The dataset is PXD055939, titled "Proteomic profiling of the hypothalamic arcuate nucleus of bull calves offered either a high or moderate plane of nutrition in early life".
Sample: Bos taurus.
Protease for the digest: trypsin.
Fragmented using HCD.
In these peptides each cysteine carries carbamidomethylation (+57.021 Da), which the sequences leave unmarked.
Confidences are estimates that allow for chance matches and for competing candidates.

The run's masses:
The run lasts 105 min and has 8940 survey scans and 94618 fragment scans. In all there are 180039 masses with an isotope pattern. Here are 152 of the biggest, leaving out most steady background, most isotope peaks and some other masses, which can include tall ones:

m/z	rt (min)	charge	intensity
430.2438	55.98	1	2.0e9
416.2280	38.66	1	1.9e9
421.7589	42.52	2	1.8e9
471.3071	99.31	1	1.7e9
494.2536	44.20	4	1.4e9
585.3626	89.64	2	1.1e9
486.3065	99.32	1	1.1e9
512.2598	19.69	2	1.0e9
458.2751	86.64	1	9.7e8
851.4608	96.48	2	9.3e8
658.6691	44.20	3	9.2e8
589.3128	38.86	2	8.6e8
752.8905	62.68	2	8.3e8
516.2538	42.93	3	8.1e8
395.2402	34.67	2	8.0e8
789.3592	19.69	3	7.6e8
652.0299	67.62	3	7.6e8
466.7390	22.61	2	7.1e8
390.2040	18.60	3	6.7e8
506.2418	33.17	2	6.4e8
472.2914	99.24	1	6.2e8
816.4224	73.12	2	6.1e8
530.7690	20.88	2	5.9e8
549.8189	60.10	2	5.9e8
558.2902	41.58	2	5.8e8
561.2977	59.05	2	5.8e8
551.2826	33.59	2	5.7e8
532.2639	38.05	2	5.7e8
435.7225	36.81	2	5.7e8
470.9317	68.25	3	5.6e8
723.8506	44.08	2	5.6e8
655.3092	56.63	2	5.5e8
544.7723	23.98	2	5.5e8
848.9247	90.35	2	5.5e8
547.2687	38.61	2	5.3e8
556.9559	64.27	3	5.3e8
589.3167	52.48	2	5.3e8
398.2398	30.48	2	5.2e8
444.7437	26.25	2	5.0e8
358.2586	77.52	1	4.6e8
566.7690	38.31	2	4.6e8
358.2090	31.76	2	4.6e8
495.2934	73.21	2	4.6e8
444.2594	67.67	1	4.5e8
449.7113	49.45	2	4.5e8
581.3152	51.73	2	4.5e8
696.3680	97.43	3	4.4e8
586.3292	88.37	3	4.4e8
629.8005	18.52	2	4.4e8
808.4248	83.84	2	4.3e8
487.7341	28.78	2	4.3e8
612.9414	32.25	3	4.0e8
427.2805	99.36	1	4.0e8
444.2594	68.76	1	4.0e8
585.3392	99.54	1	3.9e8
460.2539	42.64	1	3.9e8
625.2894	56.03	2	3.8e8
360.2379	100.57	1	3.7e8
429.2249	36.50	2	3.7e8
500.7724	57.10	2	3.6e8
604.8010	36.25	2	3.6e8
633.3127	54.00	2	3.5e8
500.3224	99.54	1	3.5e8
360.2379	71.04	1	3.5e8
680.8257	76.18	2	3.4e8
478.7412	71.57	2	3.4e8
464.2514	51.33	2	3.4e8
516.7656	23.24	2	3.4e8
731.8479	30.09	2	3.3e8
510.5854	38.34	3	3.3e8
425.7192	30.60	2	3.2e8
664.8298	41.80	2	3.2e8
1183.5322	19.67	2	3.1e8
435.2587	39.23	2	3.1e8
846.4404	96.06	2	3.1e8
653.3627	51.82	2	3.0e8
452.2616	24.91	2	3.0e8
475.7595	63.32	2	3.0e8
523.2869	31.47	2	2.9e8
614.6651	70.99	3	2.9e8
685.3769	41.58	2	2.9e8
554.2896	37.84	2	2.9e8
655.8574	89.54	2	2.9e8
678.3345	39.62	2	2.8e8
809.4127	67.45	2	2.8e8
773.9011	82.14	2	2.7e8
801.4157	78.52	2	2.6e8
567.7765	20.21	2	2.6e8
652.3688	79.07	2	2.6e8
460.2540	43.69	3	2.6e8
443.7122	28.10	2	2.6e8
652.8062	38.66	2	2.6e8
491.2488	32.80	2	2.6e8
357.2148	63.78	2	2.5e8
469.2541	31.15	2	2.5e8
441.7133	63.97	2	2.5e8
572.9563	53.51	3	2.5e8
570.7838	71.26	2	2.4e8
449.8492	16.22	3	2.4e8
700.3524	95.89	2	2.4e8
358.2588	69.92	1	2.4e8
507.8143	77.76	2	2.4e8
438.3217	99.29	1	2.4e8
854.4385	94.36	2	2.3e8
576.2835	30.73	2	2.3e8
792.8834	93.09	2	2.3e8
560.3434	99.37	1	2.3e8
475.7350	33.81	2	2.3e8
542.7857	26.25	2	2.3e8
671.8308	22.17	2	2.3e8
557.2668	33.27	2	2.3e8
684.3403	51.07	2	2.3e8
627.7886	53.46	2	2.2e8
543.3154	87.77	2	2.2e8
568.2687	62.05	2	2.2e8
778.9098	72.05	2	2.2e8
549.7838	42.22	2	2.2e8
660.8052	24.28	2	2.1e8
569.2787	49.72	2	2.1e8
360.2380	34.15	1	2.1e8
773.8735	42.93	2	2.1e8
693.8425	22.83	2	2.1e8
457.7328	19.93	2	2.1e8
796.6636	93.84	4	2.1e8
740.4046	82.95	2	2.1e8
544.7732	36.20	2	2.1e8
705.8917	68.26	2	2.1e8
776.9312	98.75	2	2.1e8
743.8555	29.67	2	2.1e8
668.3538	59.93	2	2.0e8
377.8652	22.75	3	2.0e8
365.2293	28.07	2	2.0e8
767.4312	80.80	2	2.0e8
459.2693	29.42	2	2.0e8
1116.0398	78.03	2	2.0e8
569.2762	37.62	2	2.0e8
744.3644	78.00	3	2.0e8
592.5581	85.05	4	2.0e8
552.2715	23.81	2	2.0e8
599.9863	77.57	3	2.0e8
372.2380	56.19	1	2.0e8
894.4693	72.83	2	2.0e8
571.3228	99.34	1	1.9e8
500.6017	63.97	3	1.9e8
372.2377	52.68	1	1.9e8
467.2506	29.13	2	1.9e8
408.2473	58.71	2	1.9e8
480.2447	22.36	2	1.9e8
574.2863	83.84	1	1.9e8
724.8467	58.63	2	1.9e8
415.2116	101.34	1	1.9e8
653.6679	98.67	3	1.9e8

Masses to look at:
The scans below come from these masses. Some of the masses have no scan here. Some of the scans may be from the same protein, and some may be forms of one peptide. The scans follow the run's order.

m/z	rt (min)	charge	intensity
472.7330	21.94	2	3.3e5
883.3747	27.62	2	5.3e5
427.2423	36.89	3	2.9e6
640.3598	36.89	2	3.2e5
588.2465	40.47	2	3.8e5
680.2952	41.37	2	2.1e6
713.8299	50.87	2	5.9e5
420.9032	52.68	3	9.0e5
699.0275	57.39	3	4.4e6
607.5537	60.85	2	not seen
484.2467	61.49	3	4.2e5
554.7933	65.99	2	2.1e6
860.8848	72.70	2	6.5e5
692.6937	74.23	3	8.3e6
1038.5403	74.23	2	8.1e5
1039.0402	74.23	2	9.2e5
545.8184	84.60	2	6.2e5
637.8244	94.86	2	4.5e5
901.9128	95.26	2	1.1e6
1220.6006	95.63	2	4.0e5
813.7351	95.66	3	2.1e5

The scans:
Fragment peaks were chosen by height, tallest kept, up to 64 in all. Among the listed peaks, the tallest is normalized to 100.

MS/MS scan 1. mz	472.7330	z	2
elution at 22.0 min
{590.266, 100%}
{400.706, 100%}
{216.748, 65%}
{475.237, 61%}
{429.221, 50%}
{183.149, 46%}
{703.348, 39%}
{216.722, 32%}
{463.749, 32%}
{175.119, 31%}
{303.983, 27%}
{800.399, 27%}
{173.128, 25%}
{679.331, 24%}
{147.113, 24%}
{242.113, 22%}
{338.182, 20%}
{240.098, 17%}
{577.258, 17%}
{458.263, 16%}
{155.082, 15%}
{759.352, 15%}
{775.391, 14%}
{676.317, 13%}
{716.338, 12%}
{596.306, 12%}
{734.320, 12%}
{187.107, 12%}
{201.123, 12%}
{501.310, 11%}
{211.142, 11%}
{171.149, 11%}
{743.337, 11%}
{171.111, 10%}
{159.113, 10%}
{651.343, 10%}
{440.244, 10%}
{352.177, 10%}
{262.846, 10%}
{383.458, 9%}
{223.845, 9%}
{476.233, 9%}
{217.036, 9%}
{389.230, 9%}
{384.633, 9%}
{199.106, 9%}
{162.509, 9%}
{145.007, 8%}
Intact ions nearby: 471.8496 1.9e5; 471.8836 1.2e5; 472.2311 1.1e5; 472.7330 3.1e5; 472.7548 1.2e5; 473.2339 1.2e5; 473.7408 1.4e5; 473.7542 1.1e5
Matched peaks: {"175.119": "y1", "338.182": "y2", "475.237": "y3", "590.266": "y4", "703.348": "y5", "352.177": "y5++", "800.399": "y6", "400.706": "y6++", "429.221": "y7++", "242.113": "b3", "155.082": "int(GP)", "183.149": "int(PI-CO)", "211.142": "int(PI)"}
Suggested sequence: SGPIDHYR
Match confidence: confident, 99%

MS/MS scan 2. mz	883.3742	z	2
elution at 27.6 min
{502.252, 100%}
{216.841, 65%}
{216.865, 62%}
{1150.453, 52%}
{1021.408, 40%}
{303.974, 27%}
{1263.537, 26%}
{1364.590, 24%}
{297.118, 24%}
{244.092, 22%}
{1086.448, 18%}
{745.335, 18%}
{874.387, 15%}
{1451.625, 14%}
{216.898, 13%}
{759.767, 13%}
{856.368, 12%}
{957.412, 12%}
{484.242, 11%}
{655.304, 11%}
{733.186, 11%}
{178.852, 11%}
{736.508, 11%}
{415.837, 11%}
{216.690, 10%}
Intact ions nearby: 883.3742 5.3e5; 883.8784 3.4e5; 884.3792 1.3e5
Matched peaks: {"502.252": "y4", "874.387": "y7", "1150.453": "y9", "1263.537": "y10", "1364.590": "y11", "1451.625": "y12", "244.092": "b2", "745.335": "b7", "1021.408": "b9", "484.242": "y4-H2O", "856.368": "y7-H2O", "957.412": "y8-CH4SO", "297.118": "b3-H2O"}
Suggested sequence: ENASTLEM(ox)ENEPEEK
Match confidence: confident, 99%

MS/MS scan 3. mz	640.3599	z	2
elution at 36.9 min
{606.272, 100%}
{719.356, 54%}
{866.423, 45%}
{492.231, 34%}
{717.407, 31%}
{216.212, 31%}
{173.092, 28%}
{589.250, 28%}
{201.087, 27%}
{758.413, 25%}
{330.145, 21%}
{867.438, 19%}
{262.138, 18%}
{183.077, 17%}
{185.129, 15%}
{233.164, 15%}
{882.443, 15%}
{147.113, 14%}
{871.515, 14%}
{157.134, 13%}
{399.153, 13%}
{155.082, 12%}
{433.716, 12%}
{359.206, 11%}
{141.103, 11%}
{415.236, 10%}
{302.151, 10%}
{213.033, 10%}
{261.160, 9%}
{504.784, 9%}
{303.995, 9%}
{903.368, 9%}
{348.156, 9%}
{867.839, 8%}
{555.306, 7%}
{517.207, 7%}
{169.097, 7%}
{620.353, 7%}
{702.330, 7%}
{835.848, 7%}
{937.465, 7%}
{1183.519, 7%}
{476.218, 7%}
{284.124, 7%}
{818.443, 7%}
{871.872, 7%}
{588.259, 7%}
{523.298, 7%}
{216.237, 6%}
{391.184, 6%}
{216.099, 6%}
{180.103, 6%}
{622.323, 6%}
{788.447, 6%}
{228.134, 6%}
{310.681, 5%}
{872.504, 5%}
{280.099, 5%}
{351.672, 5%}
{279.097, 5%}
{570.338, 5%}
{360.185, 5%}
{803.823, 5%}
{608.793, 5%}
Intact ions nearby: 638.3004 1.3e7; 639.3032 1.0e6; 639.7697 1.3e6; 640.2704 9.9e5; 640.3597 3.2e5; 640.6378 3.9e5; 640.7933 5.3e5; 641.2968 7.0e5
Matched peaks: {"570.338": "y5", "758.413": "y7", "871.515": "y8", "504.784": "y9++", "555.306": "y10++"}
Suggested sequence: VATHLSTPQGLR
Match confidence: probable, 90%

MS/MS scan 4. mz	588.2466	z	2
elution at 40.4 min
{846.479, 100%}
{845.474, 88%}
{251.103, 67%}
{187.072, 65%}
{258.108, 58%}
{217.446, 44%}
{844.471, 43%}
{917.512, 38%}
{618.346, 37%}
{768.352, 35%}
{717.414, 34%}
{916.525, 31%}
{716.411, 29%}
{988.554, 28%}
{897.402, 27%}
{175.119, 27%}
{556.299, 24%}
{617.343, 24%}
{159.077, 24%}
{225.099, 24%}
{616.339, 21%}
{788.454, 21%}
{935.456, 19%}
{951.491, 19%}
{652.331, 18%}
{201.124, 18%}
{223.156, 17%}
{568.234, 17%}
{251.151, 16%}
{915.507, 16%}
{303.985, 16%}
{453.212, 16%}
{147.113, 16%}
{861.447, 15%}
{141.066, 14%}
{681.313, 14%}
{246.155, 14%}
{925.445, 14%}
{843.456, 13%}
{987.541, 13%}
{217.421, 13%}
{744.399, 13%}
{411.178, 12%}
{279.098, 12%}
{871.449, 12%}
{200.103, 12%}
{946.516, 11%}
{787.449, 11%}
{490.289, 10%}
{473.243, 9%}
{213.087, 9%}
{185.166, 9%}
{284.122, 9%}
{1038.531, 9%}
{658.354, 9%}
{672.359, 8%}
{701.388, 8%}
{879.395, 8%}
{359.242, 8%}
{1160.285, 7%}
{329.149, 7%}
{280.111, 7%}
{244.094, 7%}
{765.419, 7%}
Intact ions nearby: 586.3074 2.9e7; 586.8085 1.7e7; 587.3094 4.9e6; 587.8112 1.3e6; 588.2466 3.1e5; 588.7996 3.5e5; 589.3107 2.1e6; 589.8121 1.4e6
Matched peaks: {"175.119": "y1", "453.212": "y3", "568.234": "y4", "681.313": "y5", "768.352": "y6", "897.402": "y7", "279.098": "b2", "879.395": "y7-H2O", "251.103": "a2"}
Suggested sequence: DYESLDYDR
Match confidence: confident, 99%

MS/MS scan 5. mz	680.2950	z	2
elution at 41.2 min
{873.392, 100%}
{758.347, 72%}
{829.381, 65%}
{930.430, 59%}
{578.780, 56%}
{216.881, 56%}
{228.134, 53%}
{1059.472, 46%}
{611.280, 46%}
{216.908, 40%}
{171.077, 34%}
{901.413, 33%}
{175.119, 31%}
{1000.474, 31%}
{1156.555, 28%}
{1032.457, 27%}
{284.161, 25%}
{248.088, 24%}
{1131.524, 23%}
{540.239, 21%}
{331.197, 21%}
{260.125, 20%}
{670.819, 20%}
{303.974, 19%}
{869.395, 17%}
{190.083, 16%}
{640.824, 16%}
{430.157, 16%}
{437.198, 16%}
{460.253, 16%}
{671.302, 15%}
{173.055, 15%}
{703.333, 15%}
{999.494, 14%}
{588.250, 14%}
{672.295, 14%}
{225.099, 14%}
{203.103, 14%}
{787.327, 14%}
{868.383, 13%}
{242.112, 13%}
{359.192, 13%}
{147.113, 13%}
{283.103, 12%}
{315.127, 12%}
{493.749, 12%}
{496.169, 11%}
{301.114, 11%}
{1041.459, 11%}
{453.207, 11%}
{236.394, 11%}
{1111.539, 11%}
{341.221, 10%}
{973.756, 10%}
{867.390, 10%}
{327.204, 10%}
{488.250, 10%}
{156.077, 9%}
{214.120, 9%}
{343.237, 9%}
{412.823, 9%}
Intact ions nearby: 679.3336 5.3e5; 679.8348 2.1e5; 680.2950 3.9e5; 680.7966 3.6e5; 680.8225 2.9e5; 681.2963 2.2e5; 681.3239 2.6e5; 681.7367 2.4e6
Matched peaks: {"175.119": "y1", "453.207": "y3", "540.239": "y4", "611.280": "y5", "758.347": "y6", "829.381": "y7", "930.430": "y8", "1059.472": "y9", "173.055": "b2", "301.114": "b3", "430.157": "b4", "1041.459": "y9-H2O", "283.103": "b3-H2O", "315.127": "int(GQE)"}
Suggested sequence: DGQETAFASYDR
Match confidence: confident, 99%

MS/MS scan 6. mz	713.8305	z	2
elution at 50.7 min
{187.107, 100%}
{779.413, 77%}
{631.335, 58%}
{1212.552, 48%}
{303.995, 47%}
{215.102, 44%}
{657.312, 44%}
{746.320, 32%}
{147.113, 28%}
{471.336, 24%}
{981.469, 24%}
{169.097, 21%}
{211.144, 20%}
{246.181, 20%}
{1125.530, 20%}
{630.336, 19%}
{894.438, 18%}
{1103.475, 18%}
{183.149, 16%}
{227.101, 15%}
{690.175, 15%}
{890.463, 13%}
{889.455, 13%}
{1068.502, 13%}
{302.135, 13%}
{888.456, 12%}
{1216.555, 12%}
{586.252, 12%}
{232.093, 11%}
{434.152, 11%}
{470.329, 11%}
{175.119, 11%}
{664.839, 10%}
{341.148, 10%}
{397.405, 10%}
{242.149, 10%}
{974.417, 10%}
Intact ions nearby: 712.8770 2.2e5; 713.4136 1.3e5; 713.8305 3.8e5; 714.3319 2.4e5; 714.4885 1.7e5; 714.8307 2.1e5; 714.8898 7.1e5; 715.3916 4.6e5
Matched peaks: {"147.113": "y1", "246.181": "y2", "779.413": "y6", "894.438": "y7", "981.469": "y8", "1068.502": "y9", "1125.530": "y10", "1212.552": "y11", "215.102": "b2", "302.135": "b3", "341.148": "b4-H2O", "187.107": "a2", "232.093": "int(SGS)"}
Suggested sequence: DVSGSSDPYCIVK
Match confidence: confident, 99%

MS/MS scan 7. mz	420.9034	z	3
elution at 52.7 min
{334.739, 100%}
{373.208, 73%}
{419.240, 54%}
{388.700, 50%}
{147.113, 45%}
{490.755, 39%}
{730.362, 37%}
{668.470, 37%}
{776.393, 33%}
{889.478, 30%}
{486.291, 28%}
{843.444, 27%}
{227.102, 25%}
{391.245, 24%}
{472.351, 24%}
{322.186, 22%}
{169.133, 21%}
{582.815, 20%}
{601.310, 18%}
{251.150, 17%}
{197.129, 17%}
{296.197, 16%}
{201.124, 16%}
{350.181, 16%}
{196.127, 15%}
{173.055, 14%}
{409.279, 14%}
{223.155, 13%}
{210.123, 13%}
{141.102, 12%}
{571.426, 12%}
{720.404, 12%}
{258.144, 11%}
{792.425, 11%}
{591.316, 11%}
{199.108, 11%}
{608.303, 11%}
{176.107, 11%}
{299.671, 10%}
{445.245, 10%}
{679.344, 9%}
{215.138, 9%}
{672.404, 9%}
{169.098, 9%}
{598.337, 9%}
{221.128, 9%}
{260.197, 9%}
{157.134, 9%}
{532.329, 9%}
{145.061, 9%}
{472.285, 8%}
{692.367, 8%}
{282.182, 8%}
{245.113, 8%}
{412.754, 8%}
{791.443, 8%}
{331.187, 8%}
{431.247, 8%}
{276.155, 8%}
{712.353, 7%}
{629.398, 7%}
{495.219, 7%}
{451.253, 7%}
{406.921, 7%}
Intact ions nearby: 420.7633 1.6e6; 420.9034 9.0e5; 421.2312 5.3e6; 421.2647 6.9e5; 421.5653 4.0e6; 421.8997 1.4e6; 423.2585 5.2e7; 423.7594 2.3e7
Matched peaks: {"147.113": "y1", "276.155": "y2", "373.208": "y3", "720.404": "y6", "791.443": "y7", "258.144": "y2-H2O", "451.253": "y8-H2O++", "201.124": "a2"}
Suggested sequence: LDIQAPLHPEK
Match confidence: probable, 95%
Likely interfering peptide: PALHIEDLPEK, 3+, precursor 421.23. Ions: b2 169.098, b3 282.182, b4 419.240, y4 486.291, y6 730.362, b7 776.393, y7 843.444, b8 889.478

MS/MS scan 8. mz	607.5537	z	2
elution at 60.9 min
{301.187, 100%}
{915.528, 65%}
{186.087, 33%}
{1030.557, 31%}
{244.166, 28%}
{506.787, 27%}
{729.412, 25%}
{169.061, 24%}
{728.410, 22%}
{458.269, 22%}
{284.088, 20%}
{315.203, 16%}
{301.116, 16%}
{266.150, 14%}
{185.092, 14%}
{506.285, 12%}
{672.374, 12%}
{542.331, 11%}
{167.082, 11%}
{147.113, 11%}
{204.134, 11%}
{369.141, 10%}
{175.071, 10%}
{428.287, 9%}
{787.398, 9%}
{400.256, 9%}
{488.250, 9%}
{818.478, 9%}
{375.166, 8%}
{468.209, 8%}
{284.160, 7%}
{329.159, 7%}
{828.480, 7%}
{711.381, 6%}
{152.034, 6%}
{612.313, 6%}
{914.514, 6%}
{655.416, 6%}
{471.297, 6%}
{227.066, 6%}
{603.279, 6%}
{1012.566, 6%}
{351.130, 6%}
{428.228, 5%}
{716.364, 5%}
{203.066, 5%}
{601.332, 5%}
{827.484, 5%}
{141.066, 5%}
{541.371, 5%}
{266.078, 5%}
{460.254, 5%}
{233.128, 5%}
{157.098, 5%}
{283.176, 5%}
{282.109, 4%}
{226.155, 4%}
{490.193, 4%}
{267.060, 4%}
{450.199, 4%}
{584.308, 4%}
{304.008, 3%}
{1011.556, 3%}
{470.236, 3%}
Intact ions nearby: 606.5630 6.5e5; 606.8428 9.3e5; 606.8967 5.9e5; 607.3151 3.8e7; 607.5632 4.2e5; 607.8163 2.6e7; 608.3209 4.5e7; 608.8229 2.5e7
Matched peaks: none
Suggested sequence: no confident match
Some peaks fit a peptide that may have been co-isolated: GQDPYNILAPK, 2+, precursor 608.32. Ions: y1 147.113, b2 186.087, y2 244.166, b3 301.116, y3 315.203, y4 428.287, y5 541.371, y6 655.416, y7 818.478, y8 915.528, y9 1030.557

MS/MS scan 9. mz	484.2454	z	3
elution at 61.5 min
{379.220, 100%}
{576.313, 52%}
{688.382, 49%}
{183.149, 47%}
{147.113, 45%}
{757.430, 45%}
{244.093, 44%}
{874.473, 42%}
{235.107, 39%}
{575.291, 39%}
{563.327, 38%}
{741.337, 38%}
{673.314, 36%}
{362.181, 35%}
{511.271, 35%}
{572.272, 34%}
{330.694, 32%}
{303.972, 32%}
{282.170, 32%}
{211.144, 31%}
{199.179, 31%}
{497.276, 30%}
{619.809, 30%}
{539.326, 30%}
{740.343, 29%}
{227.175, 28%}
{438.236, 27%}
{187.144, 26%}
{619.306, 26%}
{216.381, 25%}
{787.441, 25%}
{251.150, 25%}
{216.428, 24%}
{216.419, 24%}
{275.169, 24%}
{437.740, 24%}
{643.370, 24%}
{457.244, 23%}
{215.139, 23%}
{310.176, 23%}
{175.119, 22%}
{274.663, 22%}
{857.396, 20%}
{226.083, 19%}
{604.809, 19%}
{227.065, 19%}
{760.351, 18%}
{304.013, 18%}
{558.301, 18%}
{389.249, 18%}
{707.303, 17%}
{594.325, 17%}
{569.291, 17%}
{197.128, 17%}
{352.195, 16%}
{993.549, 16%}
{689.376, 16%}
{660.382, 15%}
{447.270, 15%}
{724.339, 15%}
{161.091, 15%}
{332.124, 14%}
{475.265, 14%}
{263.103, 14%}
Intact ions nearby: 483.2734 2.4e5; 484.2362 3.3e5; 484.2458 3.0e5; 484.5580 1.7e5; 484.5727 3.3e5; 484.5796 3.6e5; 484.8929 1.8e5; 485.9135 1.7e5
Matched peaks: {"147.113": "y1", "310.176": "y2", "457.244": "y3", "572.272": "y4", "673.314": "y5", "760.351": "y6", "857.396": "y7", "594.325": "b5", "362.181": "b3-H2O", "475.265": "b4-H2O", "576.313": "b5-H2O", "215.139": "a2", "352.195": "a3"}
Suggested sequence: EIHLTPSTDFYK
Match confidence: confident, 99%

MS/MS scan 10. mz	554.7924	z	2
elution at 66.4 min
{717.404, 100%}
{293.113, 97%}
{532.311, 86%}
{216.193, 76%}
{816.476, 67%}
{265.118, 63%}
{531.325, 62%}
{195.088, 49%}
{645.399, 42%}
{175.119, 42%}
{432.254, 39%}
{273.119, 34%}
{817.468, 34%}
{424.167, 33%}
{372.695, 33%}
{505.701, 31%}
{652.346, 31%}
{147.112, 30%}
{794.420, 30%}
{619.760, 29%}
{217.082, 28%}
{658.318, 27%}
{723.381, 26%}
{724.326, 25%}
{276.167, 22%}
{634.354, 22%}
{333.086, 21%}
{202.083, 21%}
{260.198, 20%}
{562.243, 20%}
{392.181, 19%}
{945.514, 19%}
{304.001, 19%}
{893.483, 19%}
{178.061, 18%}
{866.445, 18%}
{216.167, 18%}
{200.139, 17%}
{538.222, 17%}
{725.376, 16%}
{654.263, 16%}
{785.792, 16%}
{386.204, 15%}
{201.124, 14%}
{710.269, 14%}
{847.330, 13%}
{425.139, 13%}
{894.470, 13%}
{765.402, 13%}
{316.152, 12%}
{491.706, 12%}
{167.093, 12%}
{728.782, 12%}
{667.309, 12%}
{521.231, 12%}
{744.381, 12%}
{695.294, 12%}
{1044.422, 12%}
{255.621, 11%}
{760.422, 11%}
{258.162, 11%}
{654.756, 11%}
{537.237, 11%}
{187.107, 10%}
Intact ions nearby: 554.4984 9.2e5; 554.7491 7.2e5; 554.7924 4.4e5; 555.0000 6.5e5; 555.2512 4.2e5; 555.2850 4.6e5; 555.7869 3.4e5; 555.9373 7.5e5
Matched peaks: {"175.119": "y1", "432.254": "y4", "531.325": "y5", "717.404": "y6", "816.476": "y7", "945.514": "y8", "293.113": "b2", "392.181": "b3", "265.118": "a2"}
Suggested sequence: YEVWVSAVR
Match confidence: confident, 99%

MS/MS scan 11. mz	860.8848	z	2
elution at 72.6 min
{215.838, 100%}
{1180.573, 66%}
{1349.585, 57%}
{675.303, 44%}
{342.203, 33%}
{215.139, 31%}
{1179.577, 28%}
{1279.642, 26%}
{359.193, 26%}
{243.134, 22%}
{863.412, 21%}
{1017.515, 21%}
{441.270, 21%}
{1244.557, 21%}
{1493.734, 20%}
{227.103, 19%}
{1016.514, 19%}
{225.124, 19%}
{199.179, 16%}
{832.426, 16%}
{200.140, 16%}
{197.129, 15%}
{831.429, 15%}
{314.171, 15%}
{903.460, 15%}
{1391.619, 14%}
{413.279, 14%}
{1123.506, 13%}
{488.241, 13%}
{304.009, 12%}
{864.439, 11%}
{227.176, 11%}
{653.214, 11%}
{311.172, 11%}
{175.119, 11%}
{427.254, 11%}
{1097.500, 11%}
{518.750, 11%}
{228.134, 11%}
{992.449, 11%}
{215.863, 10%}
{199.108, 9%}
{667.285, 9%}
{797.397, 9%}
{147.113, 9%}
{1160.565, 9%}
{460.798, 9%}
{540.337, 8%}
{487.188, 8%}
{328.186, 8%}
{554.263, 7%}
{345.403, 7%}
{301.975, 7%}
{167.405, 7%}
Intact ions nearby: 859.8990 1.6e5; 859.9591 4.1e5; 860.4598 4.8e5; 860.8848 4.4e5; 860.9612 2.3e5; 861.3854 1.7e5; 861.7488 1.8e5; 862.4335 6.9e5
Matched peaks: {"147.113": "y1", "359.193": "y3", "488.241": "y4", "863.412": "y7", "992.449": "y8", "1123.506": "y9", "1349.585": "y11", "675.303": "y11++", "243.134": "b2", "225.124": "b2-H2O", "215.139": "a2", "487.188": "int(EPEM)"}
Suggested sequence: ELEPEMEFEVEPDK
Match confidence: confident, 99%

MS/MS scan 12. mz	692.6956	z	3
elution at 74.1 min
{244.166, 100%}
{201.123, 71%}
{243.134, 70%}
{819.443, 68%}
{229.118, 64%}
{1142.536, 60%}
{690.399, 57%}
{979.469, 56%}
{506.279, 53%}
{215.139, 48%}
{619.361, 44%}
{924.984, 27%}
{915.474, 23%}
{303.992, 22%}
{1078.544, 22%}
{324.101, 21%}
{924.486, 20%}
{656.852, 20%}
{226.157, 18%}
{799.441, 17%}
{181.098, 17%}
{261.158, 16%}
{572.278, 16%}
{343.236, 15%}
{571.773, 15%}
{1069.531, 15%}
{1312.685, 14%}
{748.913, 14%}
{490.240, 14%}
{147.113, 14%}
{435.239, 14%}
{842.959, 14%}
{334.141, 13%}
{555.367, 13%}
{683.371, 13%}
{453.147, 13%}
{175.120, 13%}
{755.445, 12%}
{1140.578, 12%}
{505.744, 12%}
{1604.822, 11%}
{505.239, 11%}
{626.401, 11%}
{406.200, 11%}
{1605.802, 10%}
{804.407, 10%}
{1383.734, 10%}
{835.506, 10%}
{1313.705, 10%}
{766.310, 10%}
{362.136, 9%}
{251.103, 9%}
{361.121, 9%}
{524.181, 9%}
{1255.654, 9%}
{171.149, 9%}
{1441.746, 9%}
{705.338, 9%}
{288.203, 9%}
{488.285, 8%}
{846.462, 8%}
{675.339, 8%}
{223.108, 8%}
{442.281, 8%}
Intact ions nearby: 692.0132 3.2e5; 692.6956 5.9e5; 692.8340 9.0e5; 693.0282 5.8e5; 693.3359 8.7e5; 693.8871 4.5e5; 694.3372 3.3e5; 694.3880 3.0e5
Matched peaks: {"147.113": "y1", "244.166": "y2", "343.236": "y3", "835.506": "y7", "1312.685": "y11", "656.852": "y11++", "1383.734": "y12", "748.913": "y13++", "799.441": "y14++", "842.959": "y15++", "924.486": "y16++", "229.118": "b2", "226.157": "y2-H2O", "683.371": "y12-H2O++", "915.474": "y16-H2O++", "675.339": "b6-H2O", "201.123": "a2", "924.984": "y16++ M+1"}
Suggested sequence: VEYSTLAGEQYHELLVPK
Match confidence: confident, 99%

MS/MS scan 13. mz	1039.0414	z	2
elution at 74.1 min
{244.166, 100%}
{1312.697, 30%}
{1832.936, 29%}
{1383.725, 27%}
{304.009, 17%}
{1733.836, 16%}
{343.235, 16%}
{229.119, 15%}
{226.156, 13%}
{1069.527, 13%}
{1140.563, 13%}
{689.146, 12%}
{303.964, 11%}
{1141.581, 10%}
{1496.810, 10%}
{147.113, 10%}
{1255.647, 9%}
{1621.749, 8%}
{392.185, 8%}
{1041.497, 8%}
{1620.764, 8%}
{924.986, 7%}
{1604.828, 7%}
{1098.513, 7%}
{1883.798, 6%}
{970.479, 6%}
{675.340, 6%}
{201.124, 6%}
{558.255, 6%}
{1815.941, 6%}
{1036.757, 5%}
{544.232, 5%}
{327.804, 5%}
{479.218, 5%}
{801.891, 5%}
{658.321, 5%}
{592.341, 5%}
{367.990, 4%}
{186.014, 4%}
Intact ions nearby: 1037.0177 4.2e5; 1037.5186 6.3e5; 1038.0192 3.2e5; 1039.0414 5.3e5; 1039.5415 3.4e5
Matched peaks: {"147.113": "y1", "244.166": "y2", "343.235": "y3", "1255.647": "y10", "1312.697": "y11", "1383.725": "y12", "1496.810": "y13", "229.119": "b2", "392.185": "b3", "479.218": "b4", "1620.764": "b14", "1733.836": "b15", "1832.936": "b16", "226.156": "y2-H2O", "675.340": "b6-H2O", "801.891": "b14-H2O++", "201.124": "a2"}
Suggested sequence: VEYSTLAGEQYHELLVPK via the M+1 peak
Match confidence: confident, 99%

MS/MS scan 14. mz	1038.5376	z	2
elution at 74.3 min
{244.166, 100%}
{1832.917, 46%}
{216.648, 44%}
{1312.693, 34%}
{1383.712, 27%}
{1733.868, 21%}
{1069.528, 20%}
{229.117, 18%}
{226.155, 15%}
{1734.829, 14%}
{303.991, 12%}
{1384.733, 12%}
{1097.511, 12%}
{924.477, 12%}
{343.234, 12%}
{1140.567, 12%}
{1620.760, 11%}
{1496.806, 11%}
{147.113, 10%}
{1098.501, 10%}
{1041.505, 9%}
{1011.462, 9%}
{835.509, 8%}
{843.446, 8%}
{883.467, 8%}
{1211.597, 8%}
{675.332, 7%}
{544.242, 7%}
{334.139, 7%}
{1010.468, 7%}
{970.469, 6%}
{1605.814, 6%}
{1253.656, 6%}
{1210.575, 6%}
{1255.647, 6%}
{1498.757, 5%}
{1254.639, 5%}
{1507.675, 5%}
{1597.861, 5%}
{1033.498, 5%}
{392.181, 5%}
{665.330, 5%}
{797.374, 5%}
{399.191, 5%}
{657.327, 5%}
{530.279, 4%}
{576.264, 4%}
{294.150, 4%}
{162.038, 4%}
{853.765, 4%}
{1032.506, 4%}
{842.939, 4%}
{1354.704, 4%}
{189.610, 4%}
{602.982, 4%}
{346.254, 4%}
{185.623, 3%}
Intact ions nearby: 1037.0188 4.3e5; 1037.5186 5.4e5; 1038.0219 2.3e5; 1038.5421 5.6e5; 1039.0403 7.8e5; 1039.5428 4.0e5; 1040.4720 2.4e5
Same neutral mass as scan 12, at another charge and at about the same time. Recurring here: scan 12's b2, y1, y2, y3, y7, y11, y12 and y16++.
Matched peaks: {"147.113": "y1", "244.166": "y2", "343.234": "y3", "835.509": "y7", "1255.647": "y10", "1312.693": "y11", "1383.712": "y12", "1496.806": "y13", "1597.861": "y14", "842.939": "y15++", "924.477": "y16++", "229.117": "b2", "392.181": "b3", "1507.675": "b13", "1620.760": "b14", "1733.868": "b15", "1832.917": "b16", "226.155": "y2-H2O", "675.332": "b6-H2O", "843.446": "y15++ M+1"}
Suggested sequence: VEYSTLAGEQYHELLVPK
Match confidence: confident, 99%

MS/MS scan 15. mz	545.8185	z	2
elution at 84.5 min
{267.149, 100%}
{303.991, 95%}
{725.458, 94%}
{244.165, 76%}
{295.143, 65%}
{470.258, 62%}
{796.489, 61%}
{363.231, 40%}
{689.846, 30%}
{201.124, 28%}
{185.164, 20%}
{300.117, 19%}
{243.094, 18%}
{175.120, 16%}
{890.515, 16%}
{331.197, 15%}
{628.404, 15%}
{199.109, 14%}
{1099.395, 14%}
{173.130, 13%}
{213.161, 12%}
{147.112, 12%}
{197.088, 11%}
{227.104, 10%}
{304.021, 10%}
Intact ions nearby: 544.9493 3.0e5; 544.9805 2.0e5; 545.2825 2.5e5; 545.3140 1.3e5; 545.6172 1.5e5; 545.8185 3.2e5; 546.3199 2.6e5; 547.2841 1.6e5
Matched peaks: {"147.112": "y1", "244.165": "y2", "331.197": "y3", "628.404": "y6", "725.458": "y7", "363.231": "y7++", "796.489": "y8", "295.143": "b2", "267.149": "a2", "173.130": "int(LS-CO)", "201.124": "int(LS)"}
Suggested sequence: FFAPAILSPK
Match confidence: confident, 99%

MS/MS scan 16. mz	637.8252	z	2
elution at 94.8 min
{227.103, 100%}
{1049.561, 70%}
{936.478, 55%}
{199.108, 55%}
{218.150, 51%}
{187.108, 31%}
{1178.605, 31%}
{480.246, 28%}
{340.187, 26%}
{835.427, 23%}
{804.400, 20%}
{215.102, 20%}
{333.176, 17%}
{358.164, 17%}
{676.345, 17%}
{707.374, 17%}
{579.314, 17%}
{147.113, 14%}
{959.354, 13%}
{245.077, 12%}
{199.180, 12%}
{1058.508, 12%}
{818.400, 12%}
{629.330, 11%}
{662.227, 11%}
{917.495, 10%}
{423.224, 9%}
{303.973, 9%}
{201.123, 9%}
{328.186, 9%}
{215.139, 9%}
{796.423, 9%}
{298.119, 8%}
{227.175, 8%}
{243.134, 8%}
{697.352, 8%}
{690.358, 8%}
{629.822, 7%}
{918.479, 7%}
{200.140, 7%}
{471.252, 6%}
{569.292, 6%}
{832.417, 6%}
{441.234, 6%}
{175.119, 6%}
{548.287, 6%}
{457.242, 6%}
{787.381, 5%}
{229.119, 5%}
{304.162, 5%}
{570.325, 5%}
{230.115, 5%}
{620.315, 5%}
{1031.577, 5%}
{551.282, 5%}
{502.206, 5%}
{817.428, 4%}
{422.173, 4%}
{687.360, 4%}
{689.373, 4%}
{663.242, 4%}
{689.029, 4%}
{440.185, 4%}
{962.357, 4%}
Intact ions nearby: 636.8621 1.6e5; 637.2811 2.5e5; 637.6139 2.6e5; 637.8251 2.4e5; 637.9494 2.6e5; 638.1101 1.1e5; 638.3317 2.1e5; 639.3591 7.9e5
Matched peaks: {"175.119": "y1", "304.162": "y2", "548.287": "y4", "676.345": "y5", "804.400": "y6", "917.495": "y7", "245.077": "b2", "358.164": "b3", "787.381": "y6-NH3"}
Suggested sequence: EDLLQQMLER
Match confidence: probable, 90%

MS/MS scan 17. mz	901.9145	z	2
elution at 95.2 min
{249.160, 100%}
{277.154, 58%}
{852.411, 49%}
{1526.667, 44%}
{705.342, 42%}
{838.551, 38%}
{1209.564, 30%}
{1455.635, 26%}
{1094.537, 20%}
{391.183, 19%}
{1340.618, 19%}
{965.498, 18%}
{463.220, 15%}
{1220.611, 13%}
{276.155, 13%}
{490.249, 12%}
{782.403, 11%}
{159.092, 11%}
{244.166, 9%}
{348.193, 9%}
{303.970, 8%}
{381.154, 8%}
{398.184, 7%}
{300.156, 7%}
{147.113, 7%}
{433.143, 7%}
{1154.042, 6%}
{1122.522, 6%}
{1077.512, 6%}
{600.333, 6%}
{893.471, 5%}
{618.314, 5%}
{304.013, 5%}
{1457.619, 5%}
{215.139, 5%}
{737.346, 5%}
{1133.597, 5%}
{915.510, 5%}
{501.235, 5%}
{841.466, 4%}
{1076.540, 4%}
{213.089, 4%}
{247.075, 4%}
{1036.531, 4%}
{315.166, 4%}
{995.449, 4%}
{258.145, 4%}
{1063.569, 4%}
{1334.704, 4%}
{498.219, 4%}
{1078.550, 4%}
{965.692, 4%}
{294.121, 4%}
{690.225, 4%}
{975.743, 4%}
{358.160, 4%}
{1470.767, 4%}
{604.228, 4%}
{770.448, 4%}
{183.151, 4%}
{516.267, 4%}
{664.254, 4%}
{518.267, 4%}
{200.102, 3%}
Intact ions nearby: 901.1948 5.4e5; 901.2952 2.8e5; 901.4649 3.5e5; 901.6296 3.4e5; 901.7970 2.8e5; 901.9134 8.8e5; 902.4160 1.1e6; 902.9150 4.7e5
Matched peaks: {"147.113": "y1", "276.155": "y2", "391.183": "y3", "490.249": "y4", "618.314": "y5", "705.342": "y6", "852.411": "y7", "965.498": "y8", "1094.537": "y9", "1209.564": "y10", "1340.618": "y11", "1455.635": "y12", "1526.667": "y13", "277.154": "b2", "348.193": "b3", "463.220": "b4", "258.145": "y2-H2O", "1077.512": "y9-NH3", "249.160": "a2", "247.075": "int(DM)", "300.156": "int(LAD)", "315.166": "int(SQV)", "358.160": "int(DEL)", "433.143": "int(ADMD)"}
Suggested sequence: YLADMDELFSQVDEK
Match confidence: confident, 99%

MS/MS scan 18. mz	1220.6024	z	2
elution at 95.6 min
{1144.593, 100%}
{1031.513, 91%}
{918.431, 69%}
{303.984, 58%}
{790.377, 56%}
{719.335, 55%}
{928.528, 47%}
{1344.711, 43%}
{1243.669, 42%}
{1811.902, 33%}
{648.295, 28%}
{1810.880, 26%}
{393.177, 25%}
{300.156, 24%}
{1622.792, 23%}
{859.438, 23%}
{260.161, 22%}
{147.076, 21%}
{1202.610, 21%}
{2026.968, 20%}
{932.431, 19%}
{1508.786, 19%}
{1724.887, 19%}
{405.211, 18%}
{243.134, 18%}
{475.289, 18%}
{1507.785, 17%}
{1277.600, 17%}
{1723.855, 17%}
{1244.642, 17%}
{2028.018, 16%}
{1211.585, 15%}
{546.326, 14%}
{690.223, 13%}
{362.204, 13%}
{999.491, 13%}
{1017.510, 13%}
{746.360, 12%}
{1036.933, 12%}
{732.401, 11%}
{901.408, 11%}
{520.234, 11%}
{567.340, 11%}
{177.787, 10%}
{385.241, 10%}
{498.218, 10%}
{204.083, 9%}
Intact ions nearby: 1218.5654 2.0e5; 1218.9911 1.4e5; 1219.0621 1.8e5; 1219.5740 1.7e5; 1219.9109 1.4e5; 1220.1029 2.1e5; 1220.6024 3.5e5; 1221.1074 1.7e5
Matched peaks: {"405.211": "y3", "520.234": "y4", "648.295": "y5", "719.335": "y6", "790.377": "y7", "918.431": "y8", "1031.513": "y9", "1144.593": "y10", "1243.669": "y11", "1344.711": "y12", "1507.785": "y13", "1622.792": "y14", "1723.855": "y15", "1810.880": "y16", "2026.968": "y18", "243.134": "b2", "300.156": "b3", "932.431": "b9", "901.408": "y8-NH3", "1277.600": "b12-H2O", "1211.585": "prec-NH3++", "1508.786": "y13 M+1"}
Suggested sequence: LEGLSESTDYTVLLQAAQDTER via the M+1 peak
Match confidence: confident, 99%

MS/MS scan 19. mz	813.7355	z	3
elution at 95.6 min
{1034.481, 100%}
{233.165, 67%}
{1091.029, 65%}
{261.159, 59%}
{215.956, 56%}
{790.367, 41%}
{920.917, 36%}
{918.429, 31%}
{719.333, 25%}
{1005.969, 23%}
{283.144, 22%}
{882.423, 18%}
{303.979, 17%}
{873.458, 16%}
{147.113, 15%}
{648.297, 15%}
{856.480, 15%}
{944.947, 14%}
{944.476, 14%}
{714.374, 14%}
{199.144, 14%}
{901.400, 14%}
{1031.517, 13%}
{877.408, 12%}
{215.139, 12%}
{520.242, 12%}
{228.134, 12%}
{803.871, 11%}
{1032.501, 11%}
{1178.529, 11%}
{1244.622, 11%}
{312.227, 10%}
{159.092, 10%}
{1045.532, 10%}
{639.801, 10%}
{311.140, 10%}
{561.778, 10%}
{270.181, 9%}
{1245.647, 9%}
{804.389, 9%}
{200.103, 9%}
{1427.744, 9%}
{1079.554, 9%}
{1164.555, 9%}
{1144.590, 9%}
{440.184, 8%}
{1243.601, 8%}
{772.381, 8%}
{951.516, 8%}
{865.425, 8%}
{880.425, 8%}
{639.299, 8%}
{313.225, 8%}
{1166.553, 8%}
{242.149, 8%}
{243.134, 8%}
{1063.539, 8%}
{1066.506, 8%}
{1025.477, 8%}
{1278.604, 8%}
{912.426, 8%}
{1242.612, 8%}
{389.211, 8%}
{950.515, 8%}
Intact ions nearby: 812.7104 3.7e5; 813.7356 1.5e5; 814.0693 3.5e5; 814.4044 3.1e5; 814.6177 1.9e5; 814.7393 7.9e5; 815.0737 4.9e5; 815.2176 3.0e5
Matched peaks: {"520.242": "y4", "648.297": "y5", "719.333": "y6", "790.367": "y7", "918.429": "y8", "1031.517": "y9", "1144.590": "y10", "243.134": "b2", "901.400": "y8-NH3", "1178.529": "b11-H2O", "215.139": "a2"}
Suggested sequence: LEGLSESTDYTVLLQAAQDTER
Match confidence: probable, 90%

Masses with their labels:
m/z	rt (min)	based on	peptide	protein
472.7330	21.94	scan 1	SGPIDHYR	TNR
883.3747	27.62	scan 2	ENASTLEM(ox)ENEPEEK	PNN
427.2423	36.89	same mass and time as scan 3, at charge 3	VATHLSTPQGLR	TNR
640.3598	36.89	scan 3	VATHLSTPQGLR	TNR
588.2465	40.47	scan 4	DYESLDYDR	CLCN6
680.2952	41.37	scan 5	DGQETAFASYDR	TNR
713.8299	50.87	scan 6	DVSGSSDPYCIVK	RASAL1
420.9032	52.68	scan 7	LDIQAPLHPEK	CLPB
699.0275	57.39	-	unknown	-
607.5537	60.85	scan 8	unknown	-
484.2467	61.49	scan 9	EIHLTPSTDFYK	SEC24A
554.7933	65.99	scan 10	YEVWVSAVR	TNR
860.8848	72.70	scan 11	ELEPEMEFEVEPDK	PNN
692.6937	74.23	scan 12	VEYSTLAGEQYHELLVPK	TNR
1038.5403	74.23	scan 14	VEYSTLAGEQYHELLVPK	TNR
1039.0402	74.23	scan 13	VEYSTLAGEQYHELLVPK via the M+1 peak	TNR
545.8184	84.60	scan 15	FFAPAILSPK	RASAL1
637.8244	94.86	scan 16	EDLLQQMLER	CLCN6
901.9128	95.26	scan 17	YLADMDELFSQVDEK	STUB1
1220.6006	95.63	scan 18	LEGLSESTDYTVLLQAAQDTER via the M+1 peak	TNR
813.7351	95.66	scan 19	LEGLSESTDYTVLLQAAQDTER	TNR

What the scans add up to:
- Scans 1, 3, 5, 10, 12, 13, 14, 18 and 19: 6 peptides of Tenascin-R (TNR, E1BKN2). These scans cover residues 411-422, 570-578, 626-643, 710-717, 1096-1117 and 1232-1243 of its 1358 residues.
- Scans 2 and 11: 2 peptides of Pinin (PNN, Q3SYT5). These scans cover residues 425-438 and 448-462 of its 721 residues.
- Scans 4 and 16: 2 peptides of Chloride channel protein (CLCN6, E1BK15). These scans cover residues 47-55 and 704-713 of its 870 residues.
- Scans 6 and 15: 2 peptides of RAS protein activator like 1 (RASAL1, A0A3Q1N802). These scans cover residues 45-57 and 497-506 of its 837 residues.